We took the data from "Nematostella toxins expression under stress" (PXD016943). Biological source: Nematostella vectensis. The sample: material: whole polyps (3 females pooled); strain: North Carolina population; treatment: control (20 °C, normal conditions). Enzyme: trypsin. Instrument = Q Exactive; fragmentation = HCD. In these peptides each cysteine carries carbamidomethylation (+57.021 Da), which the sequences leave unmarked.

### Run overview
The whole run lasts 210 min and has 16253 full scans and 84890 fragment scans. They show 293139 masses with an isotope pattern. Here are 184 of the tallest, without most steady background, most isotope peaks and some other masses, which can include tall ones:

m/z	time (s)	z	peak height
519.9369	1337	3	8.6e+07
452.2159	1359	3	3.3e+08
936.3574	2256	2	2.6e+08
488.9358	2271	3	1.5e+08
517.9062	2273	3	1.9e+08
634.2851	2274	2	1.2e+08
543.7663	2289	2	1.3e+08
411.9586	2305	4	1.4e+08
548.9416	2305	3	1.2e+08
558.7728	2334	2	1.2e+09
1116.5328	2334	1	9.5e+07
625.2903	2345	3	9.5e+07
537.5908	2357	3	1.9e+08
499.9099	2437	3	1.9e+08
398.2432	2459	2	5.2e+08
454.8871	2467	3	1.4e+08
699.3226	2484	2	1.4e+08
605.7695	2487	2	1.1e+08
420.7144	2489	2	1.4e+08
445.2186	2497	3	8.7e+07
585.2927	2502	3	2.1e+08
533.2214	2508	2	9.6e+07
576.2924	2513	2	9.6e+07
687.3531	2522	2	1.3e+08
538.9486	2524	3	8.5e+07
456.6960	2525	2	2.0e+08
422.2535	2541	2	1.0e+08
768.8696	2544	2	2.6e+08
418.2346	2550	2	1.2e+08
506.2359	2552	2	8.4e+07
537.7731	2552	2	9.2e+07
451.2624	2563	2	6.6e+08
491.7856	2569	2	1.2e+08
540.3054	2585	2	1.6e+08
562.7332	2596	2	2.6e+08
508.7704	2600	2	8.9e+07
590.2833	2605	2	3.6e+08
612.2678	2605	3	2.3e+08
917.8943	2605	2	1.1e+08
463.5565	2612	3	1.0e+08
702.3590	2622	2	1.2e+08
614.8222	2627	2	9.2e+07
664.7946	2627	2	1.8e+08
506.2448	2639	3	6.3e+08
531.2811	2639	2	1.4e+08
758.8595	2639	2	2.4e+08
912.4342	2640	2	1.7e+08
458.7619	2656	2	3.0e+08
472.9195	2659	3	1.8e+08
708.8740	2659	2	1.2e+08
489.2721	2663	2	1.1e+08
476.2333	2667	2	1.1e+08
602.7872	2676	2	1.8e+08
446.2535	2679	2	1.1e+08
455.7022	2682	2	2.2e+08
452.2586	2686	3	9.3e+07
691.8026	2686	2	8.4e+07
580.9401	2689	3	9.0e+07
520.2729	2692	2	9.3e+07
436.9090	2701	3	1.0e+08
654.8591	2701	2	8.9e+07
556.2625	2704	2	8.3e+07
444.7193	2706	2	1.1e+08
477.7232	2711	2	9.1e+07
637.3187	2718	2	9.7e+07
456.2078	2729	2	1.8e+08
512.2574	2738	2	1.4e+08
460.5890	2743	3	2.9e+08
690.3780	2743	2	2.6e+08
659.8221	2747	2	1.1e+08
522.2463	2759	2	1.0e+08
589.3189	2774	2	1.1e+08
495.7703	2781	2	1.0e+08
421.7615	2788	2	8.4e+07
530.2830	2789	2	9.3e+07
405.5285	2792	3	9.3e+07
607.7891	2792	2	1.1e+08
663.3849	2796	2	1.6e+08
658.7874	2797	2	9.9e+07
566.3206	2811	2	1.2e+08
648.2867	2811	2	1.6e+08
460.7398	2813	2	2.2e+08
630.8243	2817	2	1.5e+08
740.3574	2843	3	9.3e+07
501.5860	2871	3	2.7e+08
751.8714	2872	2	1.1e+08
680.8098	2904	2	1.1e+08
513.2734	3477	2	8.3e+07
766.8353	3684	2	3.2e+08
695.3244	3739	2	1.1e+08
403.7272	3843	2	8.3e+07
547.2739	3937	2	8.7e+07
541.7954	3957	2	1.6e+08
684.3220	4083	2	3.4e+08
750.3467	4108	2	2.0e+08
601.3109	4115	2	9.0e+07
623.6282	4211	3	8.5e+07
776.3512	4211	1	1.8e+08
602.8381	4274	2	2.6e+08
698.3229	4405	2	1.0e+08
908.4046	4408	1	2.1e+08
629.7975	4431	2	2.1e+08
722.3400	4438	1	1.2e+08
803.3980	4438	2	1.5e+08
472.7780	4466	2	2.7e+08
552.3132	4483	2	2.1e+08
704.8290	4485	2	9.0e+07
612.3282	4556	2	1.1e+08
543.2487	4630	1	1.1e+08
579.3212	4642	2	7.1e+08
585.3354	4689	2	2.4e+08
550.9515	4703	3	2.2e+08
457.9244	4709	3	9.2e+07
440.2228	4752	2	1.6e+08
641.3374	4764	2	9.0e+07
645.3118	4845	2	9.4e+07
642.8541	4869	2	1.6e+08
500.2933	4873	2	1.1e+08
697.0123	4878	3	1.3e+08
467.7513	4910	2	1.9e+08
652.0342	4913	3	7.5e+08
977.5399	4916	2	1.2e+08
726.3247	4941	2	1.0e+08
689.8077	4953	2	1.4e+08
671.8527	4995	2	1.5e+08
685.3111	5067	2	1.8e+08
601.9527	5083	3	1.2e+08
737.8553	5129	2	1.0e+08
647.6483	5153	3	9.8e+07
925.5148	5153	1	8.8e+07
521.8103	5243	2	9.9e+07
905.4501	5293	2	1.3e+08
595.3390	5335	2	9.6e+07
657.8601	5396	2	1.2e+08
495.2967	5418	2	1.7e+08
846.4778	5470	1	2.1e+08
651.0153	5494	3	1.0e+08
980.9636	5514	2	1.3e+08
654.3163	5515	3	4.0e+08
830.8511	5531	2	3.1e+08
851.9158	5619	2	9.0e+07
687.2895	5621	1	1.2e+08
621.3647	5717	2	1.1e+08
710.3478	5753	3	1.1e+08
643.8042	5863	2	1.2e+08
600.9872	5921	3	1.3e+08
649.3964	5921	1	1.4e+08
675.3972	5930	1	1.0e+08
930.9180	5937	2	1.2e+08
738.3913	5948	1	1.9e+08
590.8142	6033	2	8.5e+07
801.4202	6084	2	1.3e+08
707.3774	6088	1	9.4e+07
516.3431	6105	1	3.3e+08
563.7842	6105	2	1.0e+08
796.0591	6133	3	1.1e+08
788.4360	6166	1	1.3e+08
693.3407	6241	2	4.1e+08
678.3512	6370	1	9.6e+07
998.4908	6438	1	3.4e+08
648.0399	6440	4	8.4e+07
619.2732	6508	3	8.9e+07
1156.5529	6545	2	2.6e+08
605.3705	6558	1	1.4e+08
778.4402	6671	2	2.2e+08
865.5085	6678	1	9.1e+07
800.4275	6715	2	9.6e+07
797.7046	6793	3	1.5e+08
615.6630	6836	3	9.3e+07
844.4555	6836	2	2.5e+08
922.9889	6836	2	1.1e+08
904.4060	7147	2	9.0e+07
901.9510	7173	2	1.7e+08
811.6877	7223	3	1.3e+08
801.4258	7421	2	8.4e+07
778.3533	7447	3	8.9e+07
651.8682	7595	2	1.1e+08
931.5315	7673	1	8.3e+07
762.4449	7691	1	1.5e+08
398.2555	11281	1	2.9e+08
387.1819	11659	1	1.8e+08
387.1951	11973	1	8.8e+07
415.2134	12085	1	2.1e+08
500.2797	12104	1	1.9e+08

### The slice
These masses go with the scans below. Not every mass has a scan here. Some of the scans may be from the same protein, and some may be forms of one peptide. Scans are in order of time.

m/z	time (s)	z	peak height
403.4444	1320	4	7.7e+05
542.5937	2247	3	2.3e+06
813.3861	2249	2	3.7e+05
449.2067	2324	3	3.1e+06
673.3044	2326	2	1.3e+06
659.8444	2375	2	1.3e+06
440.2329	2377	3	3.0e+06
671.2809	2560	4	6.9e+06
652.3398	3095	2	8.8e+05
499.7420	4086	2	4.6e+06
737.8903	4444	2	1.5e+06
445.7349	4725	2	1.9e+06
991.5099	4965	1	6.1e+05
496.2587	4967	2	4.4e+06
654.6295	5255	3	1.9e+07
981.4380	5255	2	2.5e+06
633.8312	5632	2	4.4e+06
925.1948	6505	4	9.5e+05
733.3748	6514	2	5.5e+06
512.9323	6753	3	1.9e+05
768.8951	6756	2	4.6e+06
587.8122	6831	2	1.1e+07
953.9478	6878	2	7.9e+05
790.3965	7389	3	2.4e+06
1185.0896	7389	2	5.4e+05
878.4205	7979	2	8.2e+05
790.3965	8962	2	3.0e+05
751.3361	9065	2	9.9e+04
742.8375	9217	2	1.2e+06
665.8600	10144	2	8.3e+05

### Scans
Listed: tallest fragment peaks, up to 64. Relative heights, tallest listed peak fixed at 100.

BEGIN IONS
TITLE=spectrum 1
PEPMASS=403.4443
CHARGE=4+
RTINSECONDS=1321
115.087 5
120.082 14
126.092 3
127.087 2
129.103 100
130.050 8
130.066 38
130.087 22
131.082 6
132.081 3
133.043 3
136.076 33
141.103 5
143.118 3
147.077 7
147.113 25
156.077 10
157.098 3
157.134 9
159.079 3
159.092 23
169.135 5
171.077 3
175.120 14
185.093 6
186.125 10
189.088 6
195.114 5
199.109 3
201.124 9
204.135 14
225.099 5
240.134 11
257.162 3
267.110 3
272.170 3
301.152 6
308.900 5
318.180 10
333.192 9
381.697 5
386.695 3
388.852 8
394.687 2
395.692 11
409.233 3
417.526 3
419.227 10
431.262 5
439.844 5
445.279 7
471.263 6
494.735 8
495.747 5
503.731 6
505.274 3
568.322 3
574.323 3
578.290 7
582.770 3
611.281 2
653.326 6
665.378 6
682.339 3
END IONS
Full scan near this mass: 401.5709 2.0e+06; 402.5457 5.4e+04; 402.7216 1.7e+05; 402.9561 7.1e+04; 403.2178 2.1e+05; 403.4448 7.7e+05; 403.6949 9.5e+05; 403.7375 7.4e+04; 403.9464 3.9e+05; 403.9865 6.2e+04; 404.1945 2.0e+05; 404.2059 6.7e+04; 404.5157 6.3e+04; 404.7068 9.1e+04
Marked peaks:
m/z 147.11: y1
m/z 204.14: y2
m/z 318.18: y3
m/z 419.23: y4
m/z 653.33: b5
m/z 395.69: b6^2+
m/z 503.73: b8^2+
m/z 129.10: y1-18
m/z 130.09: y1-17
m/z 186.13: y2-18
m/z 301.15: y3-17
m/z 133.04: C(cam) immonium
m/z 159.09: W immonium
Match: HKCNIHESWTNGK
Estimated confidence: 0.99
Close rivals: none in contention
Source protein: Alpha actinin (NEMVEDRAFT_v1g206855, A7S4X0)

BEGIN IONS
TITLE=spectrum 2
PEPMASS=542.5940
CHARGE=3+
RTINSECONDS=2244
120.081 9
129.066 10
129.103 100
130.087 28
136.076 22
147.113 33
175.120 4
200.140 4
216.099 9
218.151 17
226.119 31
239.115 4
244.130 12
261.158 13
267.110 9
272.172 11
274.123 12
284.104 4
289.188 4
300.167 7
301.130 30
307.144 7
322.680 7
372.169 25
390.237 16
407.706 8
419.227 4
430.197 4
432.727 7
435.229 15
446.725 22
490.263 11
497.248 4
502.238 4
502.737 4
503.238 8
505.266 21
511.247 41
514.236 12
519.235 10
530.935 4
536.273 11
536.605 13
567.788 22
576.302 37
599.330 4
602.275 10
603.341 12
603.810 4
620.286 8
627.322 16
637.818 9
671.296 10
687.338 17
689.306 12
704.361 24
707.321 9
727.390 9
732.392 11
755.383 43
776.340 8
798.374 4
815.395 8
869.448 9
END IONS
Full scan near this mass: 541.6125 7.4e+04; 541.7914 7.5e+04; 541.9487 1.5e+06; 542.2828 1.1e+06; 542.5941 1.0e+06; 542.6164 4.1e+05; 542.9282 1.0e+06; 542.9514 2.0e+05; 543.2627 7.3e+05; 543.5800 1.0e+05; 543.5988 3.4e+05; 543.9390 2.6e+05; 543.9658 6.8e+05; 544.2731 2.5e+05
Marked peaks:
m/z 147.11: y1
m/z 218.15: y2
m/z 289.19: y3
m/z 390.24: y4
m/z 505.27: y5
m/z 576.30: y6
m/z 704.36: y7
m/z 301.13: b2
m/z 372.17: b3
m/z 519.24: b4
m/z 620.29: b5
m/z 707.32: b6
m/z 129.10: y1-18
m/z 130.09: y1-17
m/z 200.14: y2-18
m/z 244.13: y5-18^2+
m/z 687.34: y7-17
m/z 815.40: y8-17
m/z 407.71: y8-18^2+
m/z 602.28: b5-18
m/z 689.31: b6-18
m/z 776.34: b7-18
m/z 216.10: int(SQ)
m/z 120.08: F immonium
m/z 136.08: Y immonium
Match: YHAFTSSQQADTAAK
Estimated confidence: 0.99
Close rivals: none in contention
Source protein: Alpha actinin (NEMVEDRAFT_v1g206855, A7S4X0)

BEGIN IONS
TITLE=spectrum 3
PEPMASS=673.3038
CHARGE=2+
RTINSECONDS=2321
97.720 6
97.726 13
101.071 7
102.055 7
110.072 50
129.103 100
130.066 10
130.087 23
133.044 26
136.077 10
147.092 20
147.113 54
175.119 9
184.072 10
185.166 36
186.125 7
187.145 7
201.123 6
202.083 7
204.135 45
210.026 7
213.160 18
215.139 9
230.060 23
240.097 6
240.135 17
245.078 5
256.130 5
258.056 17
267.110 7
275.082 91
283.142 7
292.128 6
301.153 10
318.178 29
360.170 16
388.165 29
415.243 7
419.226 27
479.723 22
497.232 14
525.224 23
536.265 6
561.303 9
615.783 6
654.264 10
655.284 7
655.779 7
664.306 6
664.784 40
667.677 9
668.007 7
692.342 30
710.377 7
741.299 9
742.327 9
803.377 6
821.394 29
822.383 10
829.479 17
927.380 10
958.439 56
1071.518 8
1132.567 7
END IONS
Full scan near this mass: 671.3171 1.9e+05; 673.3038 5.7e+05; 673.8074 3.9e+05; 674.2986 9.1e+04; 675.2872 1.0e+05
Relative to scan 1, the neutral mass is about 265.16 Da lighter. Recurring here: that scan's y1, y2, y3 and y4. Shifted by that mass: that scan's b5 to 388.17 (b3 here).
Marked peaks:
m/z 147.11: y1
m/z 204.14: y2
m/z 318.18: y3
m/z 419.23: y4
m/z 692.34: y6
m/z 958.44: y8
m/z 479.72: y8^2+
m/z 1071.52: y9
m/z 536.27: y9^2+
m/z 275.08: b2
m/z 388.17: b3
m/z 525.22: b4
m/z 654.26: b5
m/z 741.30: b6
m/z 927.38: b7
m/z 129.10: y1-18
m/z 130.09: y1-17
m/z 186.13: y2-18
m/z 301.15: y3-17
m/z 803.38: y7-18
m/z 258.06: b2-17
m/z 133.04: a1
m/z 360.17: a3
m/z 497.23: a4
m/z 664.78: precursor-17^2+
m/z 267.11: int(HE)
m/z 102.06: E immonium
m/z 110.07: H immonium
Match: CNIHESWTNGK
Estimated confidence: 0.99
Close rivals: none in contention
Source protein: Alpha actinin (NEMVEDRAFT_v1g206855, A7S4X0)

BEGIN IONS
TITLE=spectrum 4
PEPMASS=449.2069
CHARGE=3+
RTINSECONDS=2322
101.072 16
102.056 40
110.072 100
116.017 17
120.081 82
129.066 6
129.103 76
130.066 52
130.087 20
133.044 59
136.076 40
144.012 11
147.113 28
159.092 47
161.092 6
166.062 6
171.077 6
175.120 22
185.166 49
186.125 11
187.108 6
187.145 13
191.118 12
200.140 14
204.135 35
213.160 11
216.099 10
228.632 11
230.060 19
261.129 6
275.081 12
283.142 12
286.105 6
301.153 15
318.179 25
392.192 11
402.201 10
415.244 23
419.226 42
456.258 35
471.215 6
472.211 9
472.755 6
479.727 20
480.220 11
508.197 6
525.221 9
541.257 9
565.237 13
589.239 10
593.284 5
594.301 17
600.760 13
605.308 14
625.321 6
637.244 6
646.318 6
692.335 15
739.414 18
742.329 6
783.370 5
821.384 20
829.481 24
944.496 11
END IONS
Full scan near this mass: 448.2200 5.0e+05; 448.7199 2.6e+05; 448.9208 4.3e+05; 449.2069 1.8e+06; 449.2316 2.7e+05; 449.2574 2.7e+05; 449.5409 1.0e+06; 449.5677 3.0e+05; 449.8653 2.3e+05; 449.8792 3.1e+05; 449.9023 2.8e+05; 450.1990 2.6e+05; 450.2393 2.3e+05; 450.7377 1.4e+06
Same neutral mass as scan 3, at another charge and at about the same time. Recurring here: that scan's b2, b4, y1, y2, y3, y4, y6 and y8^2+.
Marked peaks:
m/z 147.11: y1
m/z 204.14: y2
m/z 318.18: y3
m/z 419.23: y4
m/z 605.31: y5
m/z 692.34: y6
m/z 821.38: y7
m/z 479.73: y8^2+
m/z 593.28: y10^2+
m/z 275.08: b2
m/z 525.22: b4
m/z 129.10: y1-18
m/z 130.09: y1-17
m/z 186.13: y2-18
m/z 187.11: y2-17
m/z 301.15: y3-17
m/z 402.20: y4-17
m/z 471.22: y8-17^2+
m/z 508.20: b4-17
m/z 637.24: b5-17
m/z 133.04: a1
m/z 102.06: E immonium
m/z 110.07: H immonium
m/z 159.09: W immonium
Match: CNIHESWTNGK
Estimated confidence: 0.99
Close rivals: none in contention
Source protein: Alpha actinin (NEMVEDRAFT_v1g206855, A7S4X0)

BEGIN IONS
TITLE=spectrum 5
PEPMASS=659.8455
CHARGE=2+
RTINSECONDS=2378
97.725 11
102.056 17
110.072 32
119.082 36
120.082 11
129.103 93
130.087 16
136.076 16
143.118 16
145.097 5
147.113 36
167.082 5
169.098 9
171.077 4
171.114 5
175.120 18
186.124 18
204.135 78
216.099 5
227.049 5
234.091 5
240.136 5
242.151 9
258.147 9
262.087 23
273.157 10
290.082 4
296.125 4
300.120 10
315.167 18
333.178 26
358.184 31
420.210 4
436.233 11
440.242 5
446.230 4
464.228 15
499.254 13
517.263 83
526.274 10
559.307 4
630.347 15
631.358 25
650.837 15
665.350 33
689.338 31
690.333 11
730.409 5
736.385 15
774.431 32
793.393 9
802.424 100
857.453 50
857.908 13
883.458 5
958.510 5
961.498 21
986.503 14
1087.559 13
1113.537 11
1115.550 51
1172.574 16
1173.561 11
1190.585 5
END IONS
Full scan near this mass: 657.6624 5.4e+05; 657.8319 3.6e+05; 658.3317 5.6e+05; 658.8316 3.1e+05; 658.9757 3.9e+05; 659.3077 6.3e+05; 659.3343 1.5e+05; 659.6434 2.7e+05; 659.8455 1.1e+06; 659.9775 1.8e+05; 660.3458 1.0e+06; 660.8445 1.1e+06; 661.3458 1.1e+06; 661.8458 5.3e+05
Marked peaks:
m/z 147.11: y1
m/z 204.14: y2
m/z 333.18: y3
m/z 420.21: y4
m/z 517.26: y5
m/z 630.35: y6
m/z 961.50: y9
m/z 559.31: y10^2+
m/z 358.18: b3
m/z 526.27: b5
m/z 689.34: b6
m/z 802.42: b7
m/z 986.50: b9
m/z 1115.55: b10
m/z 1172.57: b11
m/z 129.10: y1-18
m/z 130.09: y1-17
m/z 186.12: y2-18
m/z 315.17: y3-18
m/z 499.25: y5-18
m/z 774.43: a7
m/z 958.51: a9
m/z 1087.56: a10
m/z 650.84: precursor-18^2+
m/z 169.10: int(PA)
m/z 102.06: E immonium
m/z 136.08: Y immonium
Match: SNRPAYLPSEGK
Estimated confidence: 0.99
Close rivals: none in contention
Source protein: Alpha actinin (NEMVEDRAFT_v1g206855, A7S4X0)

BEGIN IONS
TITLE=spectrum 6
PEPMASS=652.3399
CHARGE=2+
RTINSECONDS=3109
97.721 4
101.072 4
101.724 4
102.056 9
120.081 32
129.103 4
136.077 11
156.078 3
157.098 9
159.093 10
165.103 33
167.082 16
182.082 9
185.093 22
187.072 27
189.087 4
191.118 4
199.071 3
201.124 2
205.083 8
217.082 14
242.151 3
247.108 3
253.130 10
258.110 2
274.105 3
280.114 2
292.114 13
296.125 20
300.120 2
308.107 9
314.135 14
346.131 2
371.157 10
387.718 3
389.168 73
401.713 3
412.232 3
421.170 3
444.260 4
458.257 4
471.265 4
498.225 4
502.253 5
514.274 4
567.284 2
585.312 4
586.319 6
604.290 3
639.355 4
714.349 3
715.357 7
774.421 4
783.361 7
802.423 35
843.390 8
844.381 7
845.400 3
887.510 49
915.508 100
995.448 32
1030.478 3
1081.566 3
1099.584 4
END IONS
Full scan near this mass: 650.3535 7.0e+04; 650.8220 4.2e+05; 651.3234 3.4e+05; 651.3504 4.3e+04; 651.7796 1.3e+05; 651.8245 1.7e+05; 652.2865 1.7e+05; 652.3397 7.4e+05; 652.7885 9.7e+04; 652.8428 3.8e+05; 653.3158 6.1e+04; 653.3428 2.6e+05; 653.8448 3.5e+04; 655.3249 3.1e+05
Marked peaks:
m/z 205.08: y2
m/z 292.11: y3
m/z 389.17: y4
m/z 502.25: y5
m/z 201.12: b2
m/z 471.27: b4
m/z 639.36: b6
m/z 802.42: b7
m/z 401.71: b7^2+
m/z 915.51: b8
m/z 458.26: b8^2+
m/z 1099.58: b10
m/z 187.07: y2-18
m/z 274.11: y3-18
m/z 371.16: y4-18
m/z 1081.57: b10-18
m/z 887.51: a8
m/z 157.10: int(PS-28)
m/z 167.08: int(PS-18)
m/z 185.09: int(PS)
m/z 189.09: int(SE-28)
m/z 199.07: int(SE-18)
m/z 217.08: int(SE)
m/z 296.13: int(PSE-18)
m/z 314.14: int(PSE)
m/z 102.06: E immonium
m/z 136.08: Y immonium
Match: LSNRPAYLPSEG
Estimated confidence: 0.99
Close rivals: none in contention
Source protein: Alpha actinin (NEMVEDRAFT_v1g206855, A7S4X0)

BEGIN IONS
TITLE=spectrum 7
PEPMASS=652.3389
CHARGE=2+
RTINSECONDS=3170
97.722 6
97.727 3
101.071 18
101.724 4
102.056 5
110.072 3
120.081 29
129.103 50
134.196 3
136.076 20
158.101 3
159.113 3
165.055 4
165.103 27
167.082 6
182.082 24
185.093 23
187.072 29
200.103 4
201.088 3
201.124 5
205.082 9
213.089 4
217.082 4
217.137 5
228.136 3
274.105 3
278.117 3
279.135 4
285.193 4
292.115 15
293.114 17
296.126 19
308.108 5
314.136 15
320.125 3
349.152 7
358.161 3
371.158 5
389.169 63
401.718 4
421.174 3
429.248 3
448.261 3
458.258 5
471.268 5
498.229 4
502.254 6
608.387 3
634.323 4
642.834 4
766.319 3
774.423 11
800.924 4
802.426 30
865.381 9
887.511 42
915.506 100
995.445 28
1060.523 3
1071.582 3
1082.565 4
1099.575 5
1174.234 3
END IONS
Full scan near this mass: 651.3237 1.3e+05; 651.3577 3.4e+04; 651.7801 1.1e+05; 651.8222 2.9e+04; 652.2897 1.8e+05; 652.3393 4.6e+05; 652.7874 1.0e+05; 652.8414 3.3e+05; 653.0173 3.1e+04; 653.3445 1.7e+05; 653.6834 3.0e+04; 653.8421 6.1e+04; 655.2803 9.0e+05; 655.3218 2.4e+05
The same precursor as scan 6. Recurring here: scan 6's b7, b7^2+, b8, b8^2+, y2, y3, y4 and y5.
Marked peaks:
m/z 205.08: y2
m/z 292.12: y3
m/z 389.17: y4
m/z 502.25: y5
m/z 201.12: b2
m/z 471.27: b4
m/z 802.43: b7
m/z 401.72: b7^2+
m/z 915.51: b8
m/z 458.26: b8^2+
m/z 187.07: y2-18
m/z 274.11: y3-18
m/z 371.16: y4-18
m/z 1082.57: b10-17
m/z 887.51: a8
m/z 167.08: int(PS-18)
m/z 185.09: int(PS)
m/z 217.08: int(SE)
m/z 296.13: int(PSE-18)
m/z 314.14: int(PSE)
m/z 102.06: E immonium
m/z 136.08: Y immonium
Match: LSNRPAYLPSEG
Estimated confidence: 0.99
Close rivals: none in contention
Source protein: Alpha actinin (NEMVEDRAFT_v1g206855, A7S4X0)

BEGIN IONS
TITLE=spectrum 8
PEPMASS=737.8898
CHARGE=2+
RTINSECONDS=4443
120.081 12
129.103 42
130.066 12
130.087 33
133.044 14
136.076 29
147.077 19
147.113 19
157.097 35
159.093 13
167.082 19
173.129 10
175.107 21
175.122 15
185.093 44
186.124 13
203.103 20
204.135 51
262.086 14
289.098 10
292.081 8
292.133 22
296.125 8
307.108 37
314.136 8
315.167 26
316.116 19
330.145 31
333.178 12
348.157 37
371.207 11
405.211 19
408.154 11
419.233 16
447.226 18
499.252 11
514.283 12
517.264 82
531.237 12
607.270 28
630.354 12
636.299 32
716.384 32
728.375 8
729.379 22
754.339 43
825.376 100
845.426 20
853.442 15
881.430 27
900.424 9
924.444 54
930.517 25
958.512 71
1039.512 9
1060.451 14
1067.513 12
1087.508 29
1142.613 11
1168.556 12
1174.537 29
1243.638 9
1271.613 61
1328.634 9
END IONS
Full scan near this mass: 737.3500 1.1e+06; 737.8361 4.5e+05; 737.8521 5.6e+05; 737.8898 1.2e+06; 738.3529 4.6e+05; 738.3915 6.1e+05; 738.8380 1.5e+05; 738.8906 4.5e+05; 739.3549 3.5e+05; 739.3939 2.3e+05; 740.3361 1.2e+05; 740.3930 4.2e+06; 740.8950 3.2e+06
Compared with scan 5, this peptide measures about 156.09 Da heavier. Shared peaks include that scan's y1, y2, y3, y5 and y6. Shifted by that mass: that scan's b6 to 845.43 (b7 here), b7 to 958.51 (b8 here), b9 to 1142.61 (b10 here).
Marked peaks:
m/z 147.11: y1
m/z 204.14: y2
m/z 333.18: y3
m/z 517.26: y5
m/z 630.35: y6
m/z 157.10: b1
m/z 845.43: b7
m/z 958.51: b8
m/z 1142.61: b10
m/z 130.09: y1-17
m/z 186.12: y2-18
m/z 315.17: y3-18
m/z 499.25: y5-18
m/z 129.10: a1
m/z 930.52: a8
m/z 729.38: precursor-17^2+
m/z 296.13: int(PSE-18)
m/z 314.14: int(PSE)
m/z 136.08: Y immonium
Match: (carb)-LSNRPAYLPSEGK
Estimated confidence: 0.90
Close rivals: none in contention
Source protein: Alpha actinin (NEMVEDRAFT_v1g206855, A7S4X0)

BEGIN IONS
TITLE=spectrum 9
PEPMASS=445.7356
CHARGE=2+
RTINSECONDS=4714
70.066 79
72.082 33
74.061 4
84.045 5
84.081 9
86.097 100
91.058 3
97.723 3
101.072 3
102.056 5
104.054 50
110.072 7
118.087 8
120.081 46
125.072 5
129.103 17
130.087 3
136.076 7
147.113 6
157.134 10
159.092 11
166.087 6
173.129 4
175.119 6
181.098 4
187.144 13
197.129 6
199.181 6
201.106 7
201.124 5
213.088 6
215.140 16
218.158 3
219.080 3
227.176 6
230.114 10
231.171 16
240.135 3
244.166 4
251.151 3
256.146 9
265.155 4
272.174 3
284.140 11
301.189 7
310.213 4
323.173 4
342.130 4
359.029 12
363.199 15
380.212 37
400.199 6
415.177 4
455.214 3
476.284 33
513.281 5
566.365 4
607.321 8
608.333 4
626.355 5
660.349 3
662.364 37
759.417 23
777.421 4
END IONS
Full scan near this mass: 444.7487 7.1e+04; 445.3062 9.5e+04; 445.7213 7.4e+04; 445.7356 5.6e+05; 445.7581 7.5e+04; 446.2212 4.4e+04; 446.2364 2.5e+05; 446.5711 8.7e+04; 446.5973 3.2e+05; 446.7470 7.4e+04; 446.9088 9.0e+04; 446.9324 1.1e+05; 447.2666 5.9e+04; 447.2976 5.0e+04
Marked peaks:
m/z 175.12: y1
m/z 363.20: y3
m/z 476.28: y4
m/z 662.36: y5
m/z 759.42: y6
m/z 380.21: y6^2+
m/z 415.18: b3
m/z 323.17: y5-17^2+
m/z 201.11: a2
m/z 187.14: int(LT-28)
m/z 197.13: int(LT-18)
m/z 215.14: int(LT)
m/z 256.15: int(PW-28)
m/z 284.14: int(PW)
m/z 70.07: P immonium
m/z 74.06: T immonium
m/z 86.10: L/I immonium
m/z 104.05: M immonium
m/z 159.09: W immonium
Match: MPWLTSR
Estimated confidence: 0.95
Close rivals: none in contention
Source protein: Alpha actinin (NEMVEDRAFT_v1g206855, A7S4X0)

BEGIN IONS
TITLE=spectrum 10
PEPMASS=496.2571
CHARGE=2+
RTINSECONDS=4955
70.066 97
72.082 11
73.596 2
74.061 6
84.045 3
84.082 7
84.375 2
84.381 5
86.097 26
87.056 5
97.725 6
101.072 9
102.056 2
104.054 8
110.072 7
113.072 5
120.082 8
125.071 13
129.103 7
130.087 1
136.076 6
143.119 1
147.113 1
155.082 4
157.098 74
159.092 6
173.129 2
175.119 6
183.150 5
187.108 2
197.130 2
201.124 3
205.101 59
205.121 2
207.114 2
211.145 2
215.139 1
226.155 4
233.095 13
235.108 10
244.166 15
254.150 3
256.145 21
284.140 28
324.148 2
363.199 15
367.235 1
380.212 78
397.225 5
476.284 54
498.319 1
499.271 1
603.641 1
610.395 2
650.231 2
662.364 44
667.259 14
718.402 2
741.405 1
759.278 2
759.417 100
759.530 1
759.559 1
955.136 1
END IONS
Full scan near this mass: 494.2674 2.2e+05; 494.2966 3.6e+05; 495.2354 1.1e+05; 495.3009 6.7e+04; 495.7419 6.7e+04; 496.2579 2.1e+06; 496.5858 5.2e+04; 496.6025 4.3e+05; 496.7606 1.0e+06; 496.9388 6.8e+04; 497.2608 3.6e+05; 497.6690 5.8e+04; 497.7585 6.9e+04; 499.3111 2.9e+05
Against scan 9, this peptide measures about 101.04 Da heavier. The peaks in common include scan 9's y1, y3, y4, y5, y6 and y6^2+.
Marked peaks:
m/z 175.12: y1
m/z 363.20: y3
m/z 476.28: y4
m/z 662.36: y5
m/z 759.42: y6
m/z 380.21: y6^2+
m/z 233.10: b2
m/z 741.41: y6-18
m/z 74.06: a1
m/z 205.10: a2
m/z 197.13: int(LT-18)
m/z 215.14: int(LT)
m/z 256.15: int(PW-28)
m/z 284.14: int(PW)
m/z 397.23: int(PWL)
m/z 70.07: P immonium
m/z 86.10: L/I immonium
m/z 104.05: M immonium
m/z 159.09: W immonium
Match: TMPWLTSR
Estimated confidence: 0.99
Close rivals: none in contention
Source protein: Alpha actinin (NEMVEDRAFT_v1g206855, A7S4X0)

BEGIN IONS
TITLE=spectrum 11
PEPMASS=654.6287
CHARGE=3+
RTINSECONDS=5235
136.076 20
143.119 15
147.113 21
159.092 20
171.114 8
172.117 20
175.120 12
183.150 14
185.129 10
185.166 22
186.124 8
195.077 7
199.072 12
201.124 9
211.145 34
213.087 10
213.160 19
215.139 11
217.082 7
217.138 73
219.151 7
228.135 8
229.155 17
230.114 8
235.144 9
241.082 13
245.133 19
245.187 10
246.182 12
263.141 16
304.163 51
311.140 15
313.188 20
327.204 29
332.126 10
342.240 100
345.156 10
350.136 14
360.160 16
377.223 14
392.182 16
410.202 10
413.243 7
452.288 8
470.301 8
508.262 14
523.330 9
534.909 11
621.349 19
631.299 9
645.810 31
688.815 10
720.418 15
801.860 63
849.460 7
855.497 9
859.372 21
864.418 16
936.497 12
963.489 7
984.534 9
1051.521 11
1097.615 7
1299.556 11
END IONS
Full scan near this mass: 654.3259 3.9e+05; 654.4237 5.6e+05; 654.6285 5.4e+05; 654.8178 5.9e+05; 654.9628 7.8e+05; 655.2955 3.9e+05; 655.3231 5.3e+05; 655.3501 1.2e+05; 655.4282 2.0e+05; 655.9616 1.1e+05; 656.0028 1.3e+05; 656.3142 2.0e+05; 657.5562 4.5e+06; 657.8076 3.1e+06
Marked peaks:
m/z 175.12: y1
m/z 304.16: y2
m/z 631.30: y10^2+
m/z 688.82: y11^2+
m/z 801.86: y13^2+
m/z 534.91: y13^3+
m/z 859.37: y14^2+
m/z 245.13: b2
m/z 360.16: b3
m/z 217.14: a2
Match: MLDPEDMVETERPDER
Estimated confidence: 0.90
Close rivals: none in contention
Source protein: Alpha actinin (NEMVEDRAFT_v1g206855, A7S4X0)

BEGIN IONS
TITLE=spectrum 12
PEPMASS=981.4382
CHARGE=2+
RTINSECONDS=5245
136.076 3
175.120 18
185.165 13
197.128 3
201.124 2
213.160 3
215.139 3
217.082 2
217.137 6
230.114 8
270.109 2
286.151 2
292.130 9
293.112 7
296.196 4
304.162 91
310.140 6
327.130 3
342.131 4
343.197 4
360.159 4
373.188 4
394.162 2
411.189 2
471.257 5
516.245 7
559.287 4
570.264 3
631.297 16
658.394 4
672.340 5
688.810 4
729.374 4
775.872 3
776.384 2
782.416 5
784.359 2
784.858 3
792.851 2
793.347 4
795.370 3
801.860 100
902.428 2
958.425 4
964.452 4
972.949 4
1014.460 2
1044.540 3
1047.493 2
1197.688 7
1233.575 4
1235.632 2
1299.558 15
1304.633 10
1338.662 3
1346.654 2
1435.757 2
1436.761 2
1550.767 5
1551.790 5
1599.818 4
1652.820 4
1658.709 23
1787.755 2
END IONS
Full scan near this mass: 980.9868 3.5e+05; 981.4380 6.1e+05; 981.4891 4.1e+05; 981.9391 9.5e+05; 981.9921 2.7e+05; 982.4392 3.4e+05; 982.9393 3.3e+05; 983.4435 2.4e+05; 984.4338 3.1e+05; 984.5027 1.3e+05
The same neutral mass as scan 11, at another charge and at about the same time. Recurring here: that scan's b3, y1, y2, y10^2+, y11^2+ and y13^2+.
Marked peaks:
m/z 175.12: y1
m/z 304.16: y2
m/z 516.25: y4
m/z 672.34: y5
m/z 902.43: y7
m/z 631.30: y10^2+
m/z 688.81: y11^2+
m/z 801.86: y13^2+
m/z 360.16: b3
m/z 1658.71: b14
m/z 1787.76: b15
m/z 286.15: y2-18
m/z 784.36: y6-17
m/z 1014.46: y8-17
m/z 792.85: y13-18^2+
m/z 793.35: y13-17^2+
m/z 217.14: a2
m/z 342.13: int(DPE)
Match: MLDPEDMVETERPDER
Estimated confidence: 0.99
Close rivals: none in contention
Source protein: Alpha actinin (NEMVEDRAFT_v1g206855, A7S4X0)

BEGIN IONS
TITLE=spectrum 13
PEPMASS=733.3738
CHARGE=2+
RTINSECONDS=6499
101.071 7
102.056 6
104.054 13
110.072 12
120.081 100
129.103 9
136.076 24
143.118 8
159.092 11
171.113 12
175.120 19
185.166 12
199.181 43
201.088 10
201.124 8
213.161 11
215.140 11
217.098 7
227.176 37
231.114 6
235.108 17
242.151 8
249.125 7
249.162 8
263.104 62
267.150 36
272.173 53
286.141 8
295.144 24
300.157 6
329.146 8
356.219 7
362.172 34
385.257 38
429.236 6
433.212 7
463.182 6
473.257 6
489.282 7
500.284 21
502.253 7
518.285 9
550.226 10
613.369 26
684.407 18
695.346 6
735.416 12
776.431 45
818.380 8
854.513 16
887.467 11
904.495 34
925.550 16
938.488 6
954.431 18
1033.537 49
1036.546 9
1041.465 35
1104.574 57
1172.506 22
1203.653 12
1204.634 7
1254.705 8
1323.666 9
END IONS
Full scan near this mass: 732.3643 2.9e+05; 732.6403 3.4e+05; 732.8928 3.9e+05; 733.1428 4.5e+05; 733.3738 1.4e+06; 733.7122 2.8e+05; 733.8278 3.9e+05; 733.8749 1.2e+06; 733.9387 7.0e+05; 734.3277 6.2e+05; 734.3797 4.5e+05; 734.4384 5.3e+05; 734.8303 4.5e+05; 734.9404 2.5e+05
Marked peaks:
m/z 175.12: y1
m/z 272.17: y2
m/z 385.26: y3
m/z 500.28: y4
m/z 613.37: y5
m/z 776.43: y6
m/z 904.50: y7
m/z 1033.54: y8
m/z 1104.57: y9
m/z 1203.65: y10
m/z 263.10: b2
m/z 362.17: b3
m/z 433.21: b4
m/z 887.47: y7-17
m/z 235.11: a2
m/z 143.12: int(VA-28)
m/z 171.11: int(VA)
m/z 201.09: int(AE)
m/z 286.14: int(DVA)
m/z 300.16: int(VAE)
m/z 329.15: int(AEQ)
m/z 101.07: Q immonium
m/z 102.06: E immonium
m/z 120.08: F immonium
m/z 136.08: Y immonium
Match: FDVAEQYLDIPR
Estimated confidence: 0.99
Close rivals: none in contention
Source protein: Alpha actinin (NEMVEDRAFT_v1g206855, A7S4X0)

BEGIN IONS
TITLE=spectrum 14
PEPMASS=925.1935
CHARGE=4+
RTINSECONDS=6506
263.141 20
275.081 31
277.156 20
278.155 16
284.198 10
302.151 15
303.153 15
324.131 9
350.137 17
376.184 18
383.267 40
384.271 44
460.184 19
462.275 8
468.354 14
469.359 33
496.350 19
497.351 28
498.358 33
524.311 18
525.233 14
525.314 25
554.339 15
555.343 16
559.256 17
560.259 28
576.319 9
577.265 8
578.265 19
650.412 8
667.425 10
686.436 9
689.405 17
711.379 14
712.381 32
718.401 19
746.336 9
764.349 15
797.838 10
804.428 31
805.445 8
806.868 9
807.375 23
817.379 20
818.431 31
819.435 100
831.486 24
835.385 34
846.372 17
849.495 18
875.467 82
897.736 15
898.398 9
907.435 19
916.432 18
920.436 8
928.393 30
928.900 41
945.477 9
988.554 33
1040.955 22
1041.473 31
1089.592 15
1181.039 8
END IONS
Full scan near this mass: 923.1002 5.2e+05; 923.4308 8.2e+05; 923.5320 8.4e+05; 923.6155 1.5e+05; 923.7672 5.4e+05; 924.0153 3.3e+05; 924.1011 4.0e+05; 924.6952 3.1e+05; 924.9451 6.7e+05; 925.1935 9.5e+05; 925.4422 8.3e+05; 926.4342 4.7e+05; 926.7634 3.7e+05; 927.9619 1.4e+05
Marked peaks:
m/z 278.16: y2
m/z 462.28: y4
m/z 576.32: y5
m/z 689.41: y6
m/z 804.43: y7
m/z 875.47: y8
m/z 988.55: y9
m/z 1089.59: y10
m/z 275.08: b2
m/z 525.23: b4
m/z 806.87: b14^2+
m/z 898.40: b16-17^2+
m/z 920.44: precursor-17^4+
m/z 284.20: int(AVL)
m/z 807.38: b14^2+ 13C
Match: CNIHESWTNGKDAVLSKDDYSDATLADINALMK as its M+2 isotope
Estimated confidence: 0.55
Close rivals: CNIHESWTN(deam)GKDAVLSKDDYSDATLADINALMK as its M+1 isotope [0.35]
Either deamidation, or the instrument picked a heavier isotope.
Source protein: Alpha actinin (NEMVEDRAFT_v1g206855, A7S4X0)

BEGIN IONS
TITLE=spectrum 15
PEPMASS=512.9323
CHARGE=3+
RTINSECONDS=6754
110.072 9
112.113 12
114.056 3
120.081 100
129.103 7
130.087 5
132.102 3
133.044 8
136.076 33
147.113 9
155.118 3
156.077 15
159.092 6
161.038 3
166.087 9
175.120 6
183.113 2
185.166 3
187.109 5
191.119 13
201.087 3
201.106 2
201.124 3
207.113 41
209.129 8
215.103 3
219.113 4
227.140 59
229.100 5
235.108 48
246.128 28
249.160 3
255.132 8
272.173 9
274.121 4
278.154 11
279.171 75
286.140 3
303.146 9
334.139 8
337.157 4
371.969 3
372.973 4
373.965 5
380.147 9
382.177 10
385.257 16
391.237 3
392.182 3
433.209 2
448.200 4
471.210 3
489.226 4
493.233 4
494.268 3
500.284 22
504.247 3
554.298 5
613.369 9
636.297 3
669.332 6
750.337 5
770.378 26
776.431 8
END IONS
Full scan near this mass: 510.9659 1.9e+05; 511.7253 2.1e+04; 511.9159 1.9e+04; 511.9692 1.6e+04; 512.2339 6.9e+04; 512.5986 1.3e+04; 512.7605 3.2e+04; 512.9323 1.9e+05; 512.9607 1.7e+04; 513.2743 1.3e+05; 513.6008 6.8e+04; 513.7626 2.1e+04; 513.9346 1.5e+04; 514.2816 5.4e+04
Compared with scan 13, this peptide measures about 71.04 Da heavier. The peaks in common include scan 13's y1, y2, y3, y4, y5 and y6. Moved by the same mass: scan 13's b2 to 334.14 (b3 here), b3 to 433.21 (b4 here), b4 to 504.25 (b5 here).
Marked peaks:
m/z 175.12: y1
m/z 272.17: y2
m/z 385.26: y3
m/z 500.28: y4
m/z 613.37: y5
m/z 776.43: y6
m/z 219.11: b2
m/z 334.14: b3
m/z 433.21: b4
m/z 504.25: b5
m/z 201.11: b2-18
m/z 191.12: a2
m/z 286.14: int(DVA)
m/z 392.18: int(YLD)
m/z 120.08: F immonium
m/z 136.08: Y immonium
Match: AFDVAEQYLDIPR
Estimated confidence: 0.99
Close rivals: none in contention
Source protein: Alpha actinin (NEMVEDRAFT_v1g206855, A7S4X0)

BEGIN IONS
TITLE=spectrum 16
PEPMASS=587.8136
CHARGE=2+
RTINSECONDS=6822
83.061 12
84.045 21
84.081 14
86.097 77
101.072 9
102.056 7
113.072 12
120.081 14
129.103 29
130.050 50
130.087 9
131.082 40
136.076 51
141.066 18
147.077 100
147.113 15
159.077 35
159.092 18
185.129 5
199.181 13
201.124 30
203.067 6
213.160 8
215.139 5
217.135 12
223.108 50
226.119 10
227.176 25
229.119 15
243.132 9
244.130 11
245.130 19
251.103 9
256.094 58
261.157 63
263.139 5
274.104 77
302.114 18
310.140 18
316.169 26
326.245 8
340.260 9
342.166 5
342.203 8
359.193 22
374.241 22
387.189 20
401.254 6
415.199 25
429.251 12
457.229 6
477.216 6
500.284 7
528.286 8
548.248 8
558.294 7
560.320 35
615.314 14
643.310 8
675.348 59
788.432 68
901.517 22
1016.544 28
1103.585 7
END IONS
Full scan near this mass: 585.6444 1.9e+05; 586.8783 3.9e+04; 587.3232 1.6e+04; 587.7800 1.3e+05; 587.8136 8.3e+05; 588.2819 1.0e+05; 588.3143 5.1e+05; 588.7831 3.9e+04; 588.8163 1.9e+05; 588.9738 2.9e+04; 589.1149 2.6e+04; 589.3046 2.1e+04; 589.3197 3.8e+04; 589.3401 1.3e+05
Marked peaks:
m/z 147.11: y1
m/z 261.16: y2
m/z 374.24: y3
m/z 560.32: y4
m/z 675.35: y5
m/z 788.43: y6
m/z 901.52: y7
m/z 1016.54: y8
m/z 1103.59: y9
m/z 159.08: b2
m/z 274.10: b3
m/z 387.19: b4
m/z 129.10: y1-18
m/z 130.09: y1-17
m/z 244.13: y2-17
m/z 141.07: b2-18
m/z 256.09: b3-18
m/z 131.08: a2
m/z 359.19: a4
m/z 199.18: int(LL-28)
m/z 201.12: int(DL-28)
m/z 203.07: int(SD)
m/z 227.18: int(LL)
m/z 229.12: int(DL)
m/z 302.11: int(DW)
m/z 342.20: int(DLL)
m/z 415.20: int(LDW)
m/z 457.23: int(DLLD)
m/z 528.29: int(LLDW)
m/z 84.08: K-17 immonium
m/z 86.10: L/I immonium
m/z 159.09: W immonium
Match: ASDLLDWINK
Estimated confidence: 0.99
Close rivals: none in contention
Source protein: Alpha actinin (NEMVEDRAFT_v1g206855, A7S4X0)

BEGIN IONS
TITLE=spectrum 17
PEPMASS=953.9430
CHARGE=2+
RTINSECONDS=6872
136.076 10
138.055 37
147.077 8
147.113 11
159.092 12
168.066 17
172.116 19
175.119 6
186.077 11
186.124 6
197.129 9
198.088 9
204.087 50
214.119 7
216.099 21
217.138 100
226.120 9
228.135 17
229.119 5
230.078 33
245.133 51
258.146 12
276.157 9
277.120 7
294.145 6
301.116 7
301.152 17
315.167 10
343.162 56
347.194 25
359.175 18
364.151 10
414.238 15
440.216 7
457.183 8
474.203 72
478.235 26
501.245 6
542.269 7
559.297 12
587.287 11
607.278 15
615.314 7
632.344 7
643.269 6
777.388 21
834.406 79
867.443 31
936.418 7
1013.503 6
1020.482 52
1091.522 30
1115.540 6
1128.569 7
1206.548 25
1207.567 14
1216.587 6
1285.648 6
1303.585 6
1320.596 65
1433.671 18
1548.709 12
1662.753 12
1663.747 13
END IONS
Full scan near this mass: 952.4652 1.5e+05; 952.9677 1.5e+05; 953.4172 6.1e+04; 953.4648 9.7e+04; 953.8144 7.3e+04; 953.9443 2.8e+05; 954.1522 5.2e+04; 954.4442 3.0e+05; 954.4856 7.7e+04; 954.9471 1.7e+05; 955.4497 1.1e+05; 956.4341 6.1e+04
Marked peaks:
m/z 147.11: y1
m/z 276.16: y2
m/z 347.19: y3
m/z 478.24: y4
m/z 607.28: y5
m/z 777.39: y7
m/z 834.41: y8
m/z 1020.48: y9
m/z 1091.52: y10
m/z 1206.55: y11
m/z 1320.60: y12
m/z 1433.67: y13
m/z 1548.71: y14
m/z 1662.75: y15
m/z 245.13: b2
m/z 359.18: b3
m/z 474.20: b4
m/z 587.29: b5
m/z 258.15: y2-18
m/z 217.14: a2
m/z 559.30: a5
m/z 228.14: int(IN)
m/z 229.12: int(DI)
m/z 230.08: int(ND)
m/z 301.12: int(NDA)
m/z 343.16: int(IND)
m/z 159.09: W immonium
m/z 1663.75: y15 13C
Match: MINDINDAWGGLEMAEK
Estimated confidence: 0.99
Close rivals: none in contention
Source protein: Alpha actinin (NEMVEDRAFT_v1g206855, A7S4X0)

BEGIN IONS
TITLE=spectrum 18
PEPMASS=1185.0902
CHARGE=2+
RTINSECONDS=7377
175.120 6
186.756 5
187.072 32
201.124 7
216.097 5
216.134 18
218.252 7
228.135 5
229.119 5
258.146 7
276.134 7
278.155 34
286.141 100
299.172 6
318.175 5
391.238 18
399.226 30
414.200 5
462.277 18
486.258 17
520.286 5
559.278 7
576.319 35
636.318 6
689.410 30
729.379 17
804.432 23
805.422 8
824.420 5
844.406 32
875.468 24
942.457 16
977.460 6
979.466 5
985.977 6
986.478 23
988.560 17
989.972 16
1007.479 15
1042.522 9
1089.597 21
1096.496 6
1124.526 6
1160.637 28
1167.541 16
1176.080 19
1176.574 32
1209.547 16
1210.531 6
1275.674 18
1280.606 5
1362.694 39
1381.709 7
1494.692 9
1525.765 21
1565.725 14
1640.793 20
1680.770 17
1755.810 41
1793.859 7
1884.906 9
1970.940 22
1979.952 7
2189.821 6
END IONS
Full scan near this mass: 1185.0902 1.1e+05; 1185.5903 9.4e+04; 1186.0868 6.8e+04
Marked peaks:
m/z 278.16: y2
m/z 391.24: y3
m/z 462.28: y4
m/z 576.32: y5
m/z 689.41: y6
m/z 804.43: y7
m/z 875.47: y8
m/z 988.56: y9
m/z 1089.60: y10
m/z 1160.64: y11
m/z 1275.67: y12
m/z 1362.69: y13
m/z 1525.77: y14
m/z 1640.79: y15
m/z 1755.81: y16
m/z 942.46: y17^2+
m/z 1970.94: y18
m/z 985.98: y18^2+
m/z 1042.52: y19^2+
m/z 187.07: b2
m/z 286.14: b3
m/z 399.23: b4
m/z 486.26: b5
m/z 729.38: b7
m/z 844.41: b8
m/z 1007.48: b9
m/z 1209.55: b11
m/z 1494.69: b14
m/z 1565.73: b15
m/z 1680.77: b16
m/z 1793.86: b17
m/z 989.97: b19^2+
m/z 977.46: y18-17^2+
m/z 258.15: a3
m/z 1176.08: precursor-18^2+
m/z 1176.57: precursor-17^2+
m/z 201.12: int(LS)
m/z 216.13: int(SK)
m/z 228.14: int(IN)
m/z 229.12: int(DI)
m/z 299.17: int(INA)
m/z 414.20: int(ADIN)
Match: DAVLSKDDYSDATLADINALMK
Estimated confidence: 0.99
Close rivals: none in contention
Source protein: Alpha actinin (NEMVEDRAFT_v1g206855, A7S4X0)

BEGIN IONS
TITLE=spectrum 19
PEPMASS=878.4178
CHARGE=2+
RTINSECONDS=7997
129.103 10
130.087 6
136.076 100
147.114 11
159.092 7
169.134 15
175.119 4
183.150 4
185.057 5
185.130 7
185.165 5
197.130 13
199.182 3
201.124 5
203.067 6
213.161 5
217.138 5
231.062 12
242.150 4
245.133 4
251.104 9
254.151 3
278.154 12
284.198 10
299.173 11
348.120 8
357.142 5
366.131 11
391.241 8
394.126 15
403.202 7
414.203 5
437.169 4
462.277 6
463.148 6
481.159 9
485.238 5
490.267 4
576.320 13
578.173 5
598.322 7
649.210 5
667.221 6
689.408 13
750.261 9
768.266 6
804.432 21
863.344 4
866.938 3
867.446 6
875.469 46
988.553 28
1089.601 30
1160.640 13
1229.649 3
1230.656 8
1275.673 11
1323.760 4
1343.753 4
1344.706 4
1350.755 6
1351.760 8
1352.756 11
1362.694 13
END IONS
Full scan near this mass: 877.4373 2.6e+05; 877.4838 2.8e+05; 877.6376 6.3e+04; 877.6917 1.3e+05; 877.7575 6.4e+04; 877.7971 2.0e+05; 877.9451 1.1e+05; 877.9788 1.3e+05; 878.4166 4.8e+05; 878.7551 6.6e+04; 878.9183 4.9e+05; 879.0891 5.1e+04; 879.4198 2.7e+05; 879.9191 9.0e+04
Compared with scan 18, the neutral mass is about 613.34 Da lighter. The peaks in common include scan 18's y6, y7, y8, y9, y10, y11, y12 and y13. Moved by the same mass: scan 18's b8 to 231.06 (b2 here), b9 to 394.13 (b3 here).
Marked peaks:
m/z 147.11: y1
m/z 278.15: y2
m/z 391.24: y3
m/z 462.28: y4
m/z 576.32: y5
m/z 689.41: y6
m/z 804.43: y7
m/z 875.47: y8
m/z 988.55: y9
m/z 1089.60: y10
m/z 1160.64: y11
m/z 1275.67: y12
m/z 1362.69: y13
m/z 231.06: b2
m/z 394.13: b3
m/z 481.16: b4
m/z 667.22: b6
m/z 768.27: b7
m/z 129.10: y1-18
m/z 130.09: y1-17
m/z 463.15: b4-18
m/z 578.17: b5-18
m/z 649.21: b6-18
m/z 750.26: b7-18
m/z 863.34: b8-18
m/z 203.07: a2
m/z 366.13: a3
m/z 185.13: int(LA)
m/z 217.14: int(LM-28)
m/z 245.13: int(LM)
m/z 251.10: int(YS)
m/z 299.17: int(INA)
m/z 414.20: int(ADIN)
m/z 437.17: int(YSDA)
m/z 136.08: Y immonium
Match: DDYSDATLADINALMK
Estimated confidence: 0.99
Close rivals: none in contention
Source protein: Alpha actinin (NEMVEDRAFT_v1g206855, A7S4X0)

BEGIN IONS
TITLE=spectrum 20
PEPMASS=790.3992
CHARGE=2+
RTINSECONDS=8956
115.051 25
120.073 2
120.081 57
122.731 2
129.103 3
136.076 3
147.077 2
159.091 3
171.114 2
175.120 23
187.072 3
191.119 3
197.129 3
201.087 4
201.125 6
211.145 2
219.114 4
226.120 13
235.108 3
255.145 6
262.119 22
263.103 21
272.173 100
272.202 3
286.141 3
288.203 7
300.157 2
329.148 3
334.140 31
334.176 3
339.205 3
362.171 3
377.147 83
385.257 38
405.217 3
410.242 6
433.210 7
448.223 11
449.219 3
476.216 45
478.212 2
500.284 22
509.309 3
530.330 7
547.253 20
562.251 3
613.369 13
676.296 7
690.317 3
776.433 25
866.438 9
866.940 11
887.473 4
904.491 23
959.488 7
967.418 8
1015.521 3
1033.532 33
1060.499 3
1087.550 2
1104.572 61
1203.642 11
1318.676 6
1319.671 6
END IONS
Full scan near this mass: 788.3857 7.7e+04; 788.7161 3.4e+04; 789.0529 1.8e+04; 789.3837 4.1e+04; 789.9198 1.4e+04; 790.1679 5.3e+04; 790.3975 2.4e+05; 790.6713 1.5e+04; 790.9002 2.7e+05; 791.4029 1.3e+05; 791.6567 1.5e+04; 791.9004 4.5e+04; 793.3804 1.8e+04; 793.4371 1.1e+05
Compared with scan 15, the neutral mass is about 43.01 Da heavier. The peaks in common include scan 15's y1, y2, y3, y4, y5 and y6. Moved by the same mass: that scan's b2 to 262.12, b3 to 377.15, b4 to 476.22, b5 to 547.25.
Marked peaks:
m/z 175.12: y1
m/z 272.17: y2
m/z 385.26: y3
m/z 500.28: y4
m/z 613.37: y5
m/z 776.43: y6
m/z 904.49: y7
m/z 1033.53: y8
m/z 1104.57: y9
m/z 1203.64: y10
m/z 1318.68: y11
m/z 115.05: b1
m/z 262.12: b2
m/z 377.15: b3
m/z 476.22: b4
m/z 547.25: b5
m/z 676.30: b6
m/z 967.42: b8
m/z 255.15: y2-17
m/z 887.47: y7-17
m/z 1015.52: y8-18
m/z 1087.55: y9-17
m/z 448.22: a4
m/z 171.11: int(VA)
m/z 201.09: int(AE)
m/z 211.15: int(IP)
m/z 235.11: int(FD-28)
m/z 263.10: int(FD)
m/z 286.14: int(DVA)
m/z 300.16: int(VAE)
m/z 329.15: int(AEQ)
m/z 362.17: int(FDV)
m/z 405.22: int(QYL)
m/z 433.21: int(FDVA)
m/z 120.08: F immonium
m/z 136.08: Y immonium
m/z 1319.67: y11 13C
Match: (carb)-AFDVAEQYLDIPR
Estimated confidence: 0.90
Close rivals: none in contention
Source protein: Alpha actinin (NEMVEDRAFT_v1g206855, A7S4X0)

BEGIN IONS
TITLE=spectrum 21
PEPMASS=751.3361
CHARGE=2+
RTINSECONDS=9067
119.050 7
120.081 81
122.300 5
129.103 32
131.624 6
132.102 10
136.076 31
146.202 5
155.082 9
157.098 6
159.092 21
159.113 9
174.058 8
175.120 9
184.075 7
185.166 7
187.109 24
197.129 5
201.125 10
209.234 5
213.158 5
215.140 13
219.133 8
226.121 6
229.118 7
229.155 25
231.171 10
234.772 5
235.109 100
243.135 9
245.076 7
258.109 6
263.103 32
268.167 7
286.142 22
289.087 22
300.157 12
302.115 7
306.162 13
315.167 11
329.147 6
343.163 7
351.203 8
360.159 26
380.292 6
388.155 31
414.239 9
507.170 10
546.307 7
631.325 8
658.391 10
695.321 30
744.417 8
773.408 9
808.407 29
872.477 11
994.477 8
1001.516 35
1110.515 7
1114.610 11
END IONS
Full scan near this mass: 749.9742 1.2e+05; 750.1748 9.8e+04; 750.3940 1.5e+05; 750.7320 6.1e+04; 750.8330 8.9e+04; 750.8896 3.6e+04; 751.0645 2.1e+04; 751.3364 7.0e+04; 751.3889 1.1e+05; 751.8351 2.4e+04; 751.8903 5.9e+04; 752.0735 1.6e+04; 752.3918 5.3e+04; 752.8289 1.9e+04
Marked peaks:
m/z 175.12: y1
m/z 306.16: y2
m/z 695.32: y5
m/z 808.41: y6
m/z 994.48: y7
m/z 263.10: b2
m/z 507.17: b4
m/z 631.33: y5-64
m/z 235.11: a2
m/z 120.08: F immonium
m/z 159.09: W immonium
Match: DFEDWLLM(ox)EMR as its M+1 isotope
Estimated confidence: 0.90
Close rivals: DFEDWLLMEM(ox)R as its M+1 isotope [0.10]
The fragments leave the site open.
Source protein: Alpha actinin (NEMVEDRAFT_v1g206855, A7S4X0)

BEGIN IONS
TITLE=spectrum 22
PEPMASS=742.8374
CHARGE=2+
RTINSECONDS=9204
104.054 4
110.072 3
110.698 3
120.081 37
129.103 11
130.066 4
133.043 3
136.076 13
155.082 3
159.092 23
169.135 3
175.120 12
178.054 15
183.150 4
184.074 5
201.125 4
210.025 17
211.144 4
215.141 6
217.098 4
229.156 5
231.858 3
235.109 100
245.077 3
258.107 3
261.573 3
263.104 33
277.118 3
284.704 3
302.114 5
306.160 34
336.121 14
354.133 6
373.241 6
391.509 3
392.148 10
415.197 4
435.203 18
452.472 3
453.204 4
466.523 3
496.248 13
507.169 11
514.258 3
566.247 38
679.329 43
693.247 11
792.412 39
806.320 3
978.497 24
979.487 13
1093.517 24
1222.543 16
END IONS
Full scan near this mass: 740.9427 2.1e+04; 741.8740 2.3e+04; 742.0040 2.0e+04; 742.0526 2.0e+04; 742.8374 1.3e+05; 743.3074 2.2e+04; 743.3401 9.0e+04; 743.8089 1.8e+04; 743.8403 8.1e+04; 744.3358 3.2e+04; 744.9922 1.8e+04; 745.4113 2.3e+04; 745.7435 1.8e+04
Marked peaks:
m/z 175.12: y1
m/z 306.16: y2
m/z 435.20: y3
m/z 566.25: y4
m/z 679.33: y5
m/z 792.41: y6
m/z 978.50: y7
m/z 1093.52: y8
m/z 1222.54: y9
m/z 263.10: b2
m/z 392.15: b3
m/z 507.17: b4
m/z 693.25: b5
m/z 235.11: a2
m/z 245.08: int(ED)
m/z 277.12: int(FE)
m/z 302.11: int(DW)
m/z 415.20: int(DWL)
m/z 104.05: M immonium
m/z 120.08: F immonium
m/z 159.09: W immonium
Match: DFEDWLLMEMR
Estimated confidence: 0.99
Close rivals: none in contention
Source protein: Alpha actinin (NEMVEDRAFT_v1g206855, A7S4X0)

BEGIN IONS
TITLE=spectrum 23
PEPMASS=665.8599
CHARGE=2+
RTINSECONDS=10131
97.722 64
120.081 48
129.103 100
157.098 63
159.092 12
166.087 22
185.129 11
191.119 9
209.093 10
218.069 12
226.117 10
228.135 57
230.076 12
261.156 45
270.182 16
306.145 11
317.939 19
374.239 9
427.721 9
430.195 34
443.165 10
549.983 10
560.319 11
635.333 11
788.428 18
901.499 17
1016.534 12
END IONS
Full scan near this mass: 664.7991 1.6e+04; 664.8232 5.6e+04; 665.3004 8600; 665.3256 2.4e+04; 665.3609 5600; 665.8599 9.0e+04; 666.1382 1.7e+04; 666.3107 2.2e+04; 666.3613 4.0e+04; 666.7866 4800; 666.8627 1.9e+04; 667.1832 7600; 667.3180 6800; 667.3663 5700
Compared with scan 16, the neutral mass is about 156.09 Da heavier. Recurring here: that scan's y2, y3, y4, y6, y7 and y8. Moved by the same mass: scan 16's b3 to 430.20 (b4 here).
Marked peaks:
m/z 261.16: y2
m/z 374.24: y3
m/z 560.32: y4
m/z 788.43: y6
m/z 901.50: y7
m/z 1016.53: y8
m/z 157.10: b1
m/z 228.14: b2
m/z 430.20: b4
m/z 129.10: a1
m/z 159.09: W immonium
Match: (carb)-LASDLLDWINK
Estimated confidence: 0.90
Close rivals: none in contention
Source protein: Alpha actinin (NEMVEDRAFT_v1g206855, A7S4X0)

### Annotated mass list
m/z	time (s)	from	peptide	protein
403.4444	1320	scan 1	HKCNIHESWTNGK	Alpha actinin (A7S4X0)
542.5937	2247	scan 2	YHAFTSSQQADTAAK	Alpha actinin (A7S4X0)
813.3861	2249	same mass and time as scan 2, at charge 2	YHAFTSSQQADTAAK	Alpha actinin (A7S4X0)
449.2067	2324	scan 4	CNIHESWTNGK	Alpha actinin (A7S4X0)
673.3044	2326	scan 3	CNIHESWTNGK	Alpha actinin (A7S4X0)
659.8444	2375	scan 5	SNRPAYLPSEGK	Alpha actinin (A7S4X0)
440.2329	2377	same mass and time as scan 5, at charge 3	SNRPAYLPSEGK	Alpha actinin (A7S4X0)
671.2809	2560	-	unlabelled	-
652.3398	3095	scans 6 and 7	LSNRPAYLPSEG	Alpha actinin (A7S4X0)
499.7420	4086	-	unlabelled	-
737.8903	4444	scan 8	(carb)-LSNRPAYLPSEGK	Alpha actinin (A7S4X0)
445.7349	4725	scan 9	MPWLTSR	Alpha actinin (A7S4X0)
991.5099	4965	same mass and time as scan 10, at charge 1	TMPWLTSR	Alpha actinin (A7S4X0)
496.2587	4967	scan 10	TMPWLTSR	Alpha actinin (A7S4X0)
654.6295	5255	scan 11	MLDPEDMVETERPDER	Alpha actinin (A7S4X0)
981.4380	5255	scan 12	MLDPEDMVETERPDER	Alpha actinin (A7S4X0)
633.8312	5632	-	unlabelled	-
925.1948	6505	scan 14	CNIHESWTNGKDAVLSKDDYSDATLADINALMK as its M+2 isotope (uncertain)	Alpha actinin (A7S4X0)
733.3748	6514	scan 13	FDVAEQYLDIPR	Alpha actinin (A7S4X0)
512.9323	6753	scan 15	AFDVAEQYLDIPR	Alpha actinin (A7S4X0)
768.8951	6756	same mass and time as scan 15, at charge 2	AFDVAEQYLDIPR	Alpha actinin (A7S4X0)
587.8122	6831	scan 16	ASDLLDWINK	Alpha actinin (A7S4X0)
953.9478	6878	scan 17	MINDINDAWGGLEMAEK	Alpha actinin (A7S4X0)
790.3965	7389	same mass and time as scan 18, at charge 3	DAVLSKDDYSDATLADINALMK	Alpha actinin (A7S4X0)
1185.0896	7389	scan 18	DAVLSKDDYSDATLADINALMK	Alpha actinin (A7S4X0)
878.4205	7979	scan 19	DDYSDATLADINALMK	Alpha actinin (A7S4X0)
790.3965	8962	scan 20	(carb)-AFDVAEQYLDIPR	Alpha actinin (A7S4X0)
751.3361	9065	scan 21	DFEDWLLM(ox)EMR as its M+1 isotope (site uncertain)	Alpha actinin (A7S4X0)
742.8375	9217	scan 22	DFEDWLLMEMR	Alpha actinin (A7S4X0)
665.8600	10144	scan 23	(carb)-LASDLLDWINK	Alpha actinin (A7S4X0)

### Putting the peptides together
- Scans 1, 2, 3, 4, 5, 6, 7, 8, 9, 10, 11, 12, 13, 14, 15, 16, 17, 18, 19, 20, 21, 22 and 23: 18 peptides of Alpha actinin (NEMVEDRAFT_v1g206855, A7S4X0). These scans cover residues 204-232, 242-256, 278-296, 343-383 and 397-431 of its 896 residues.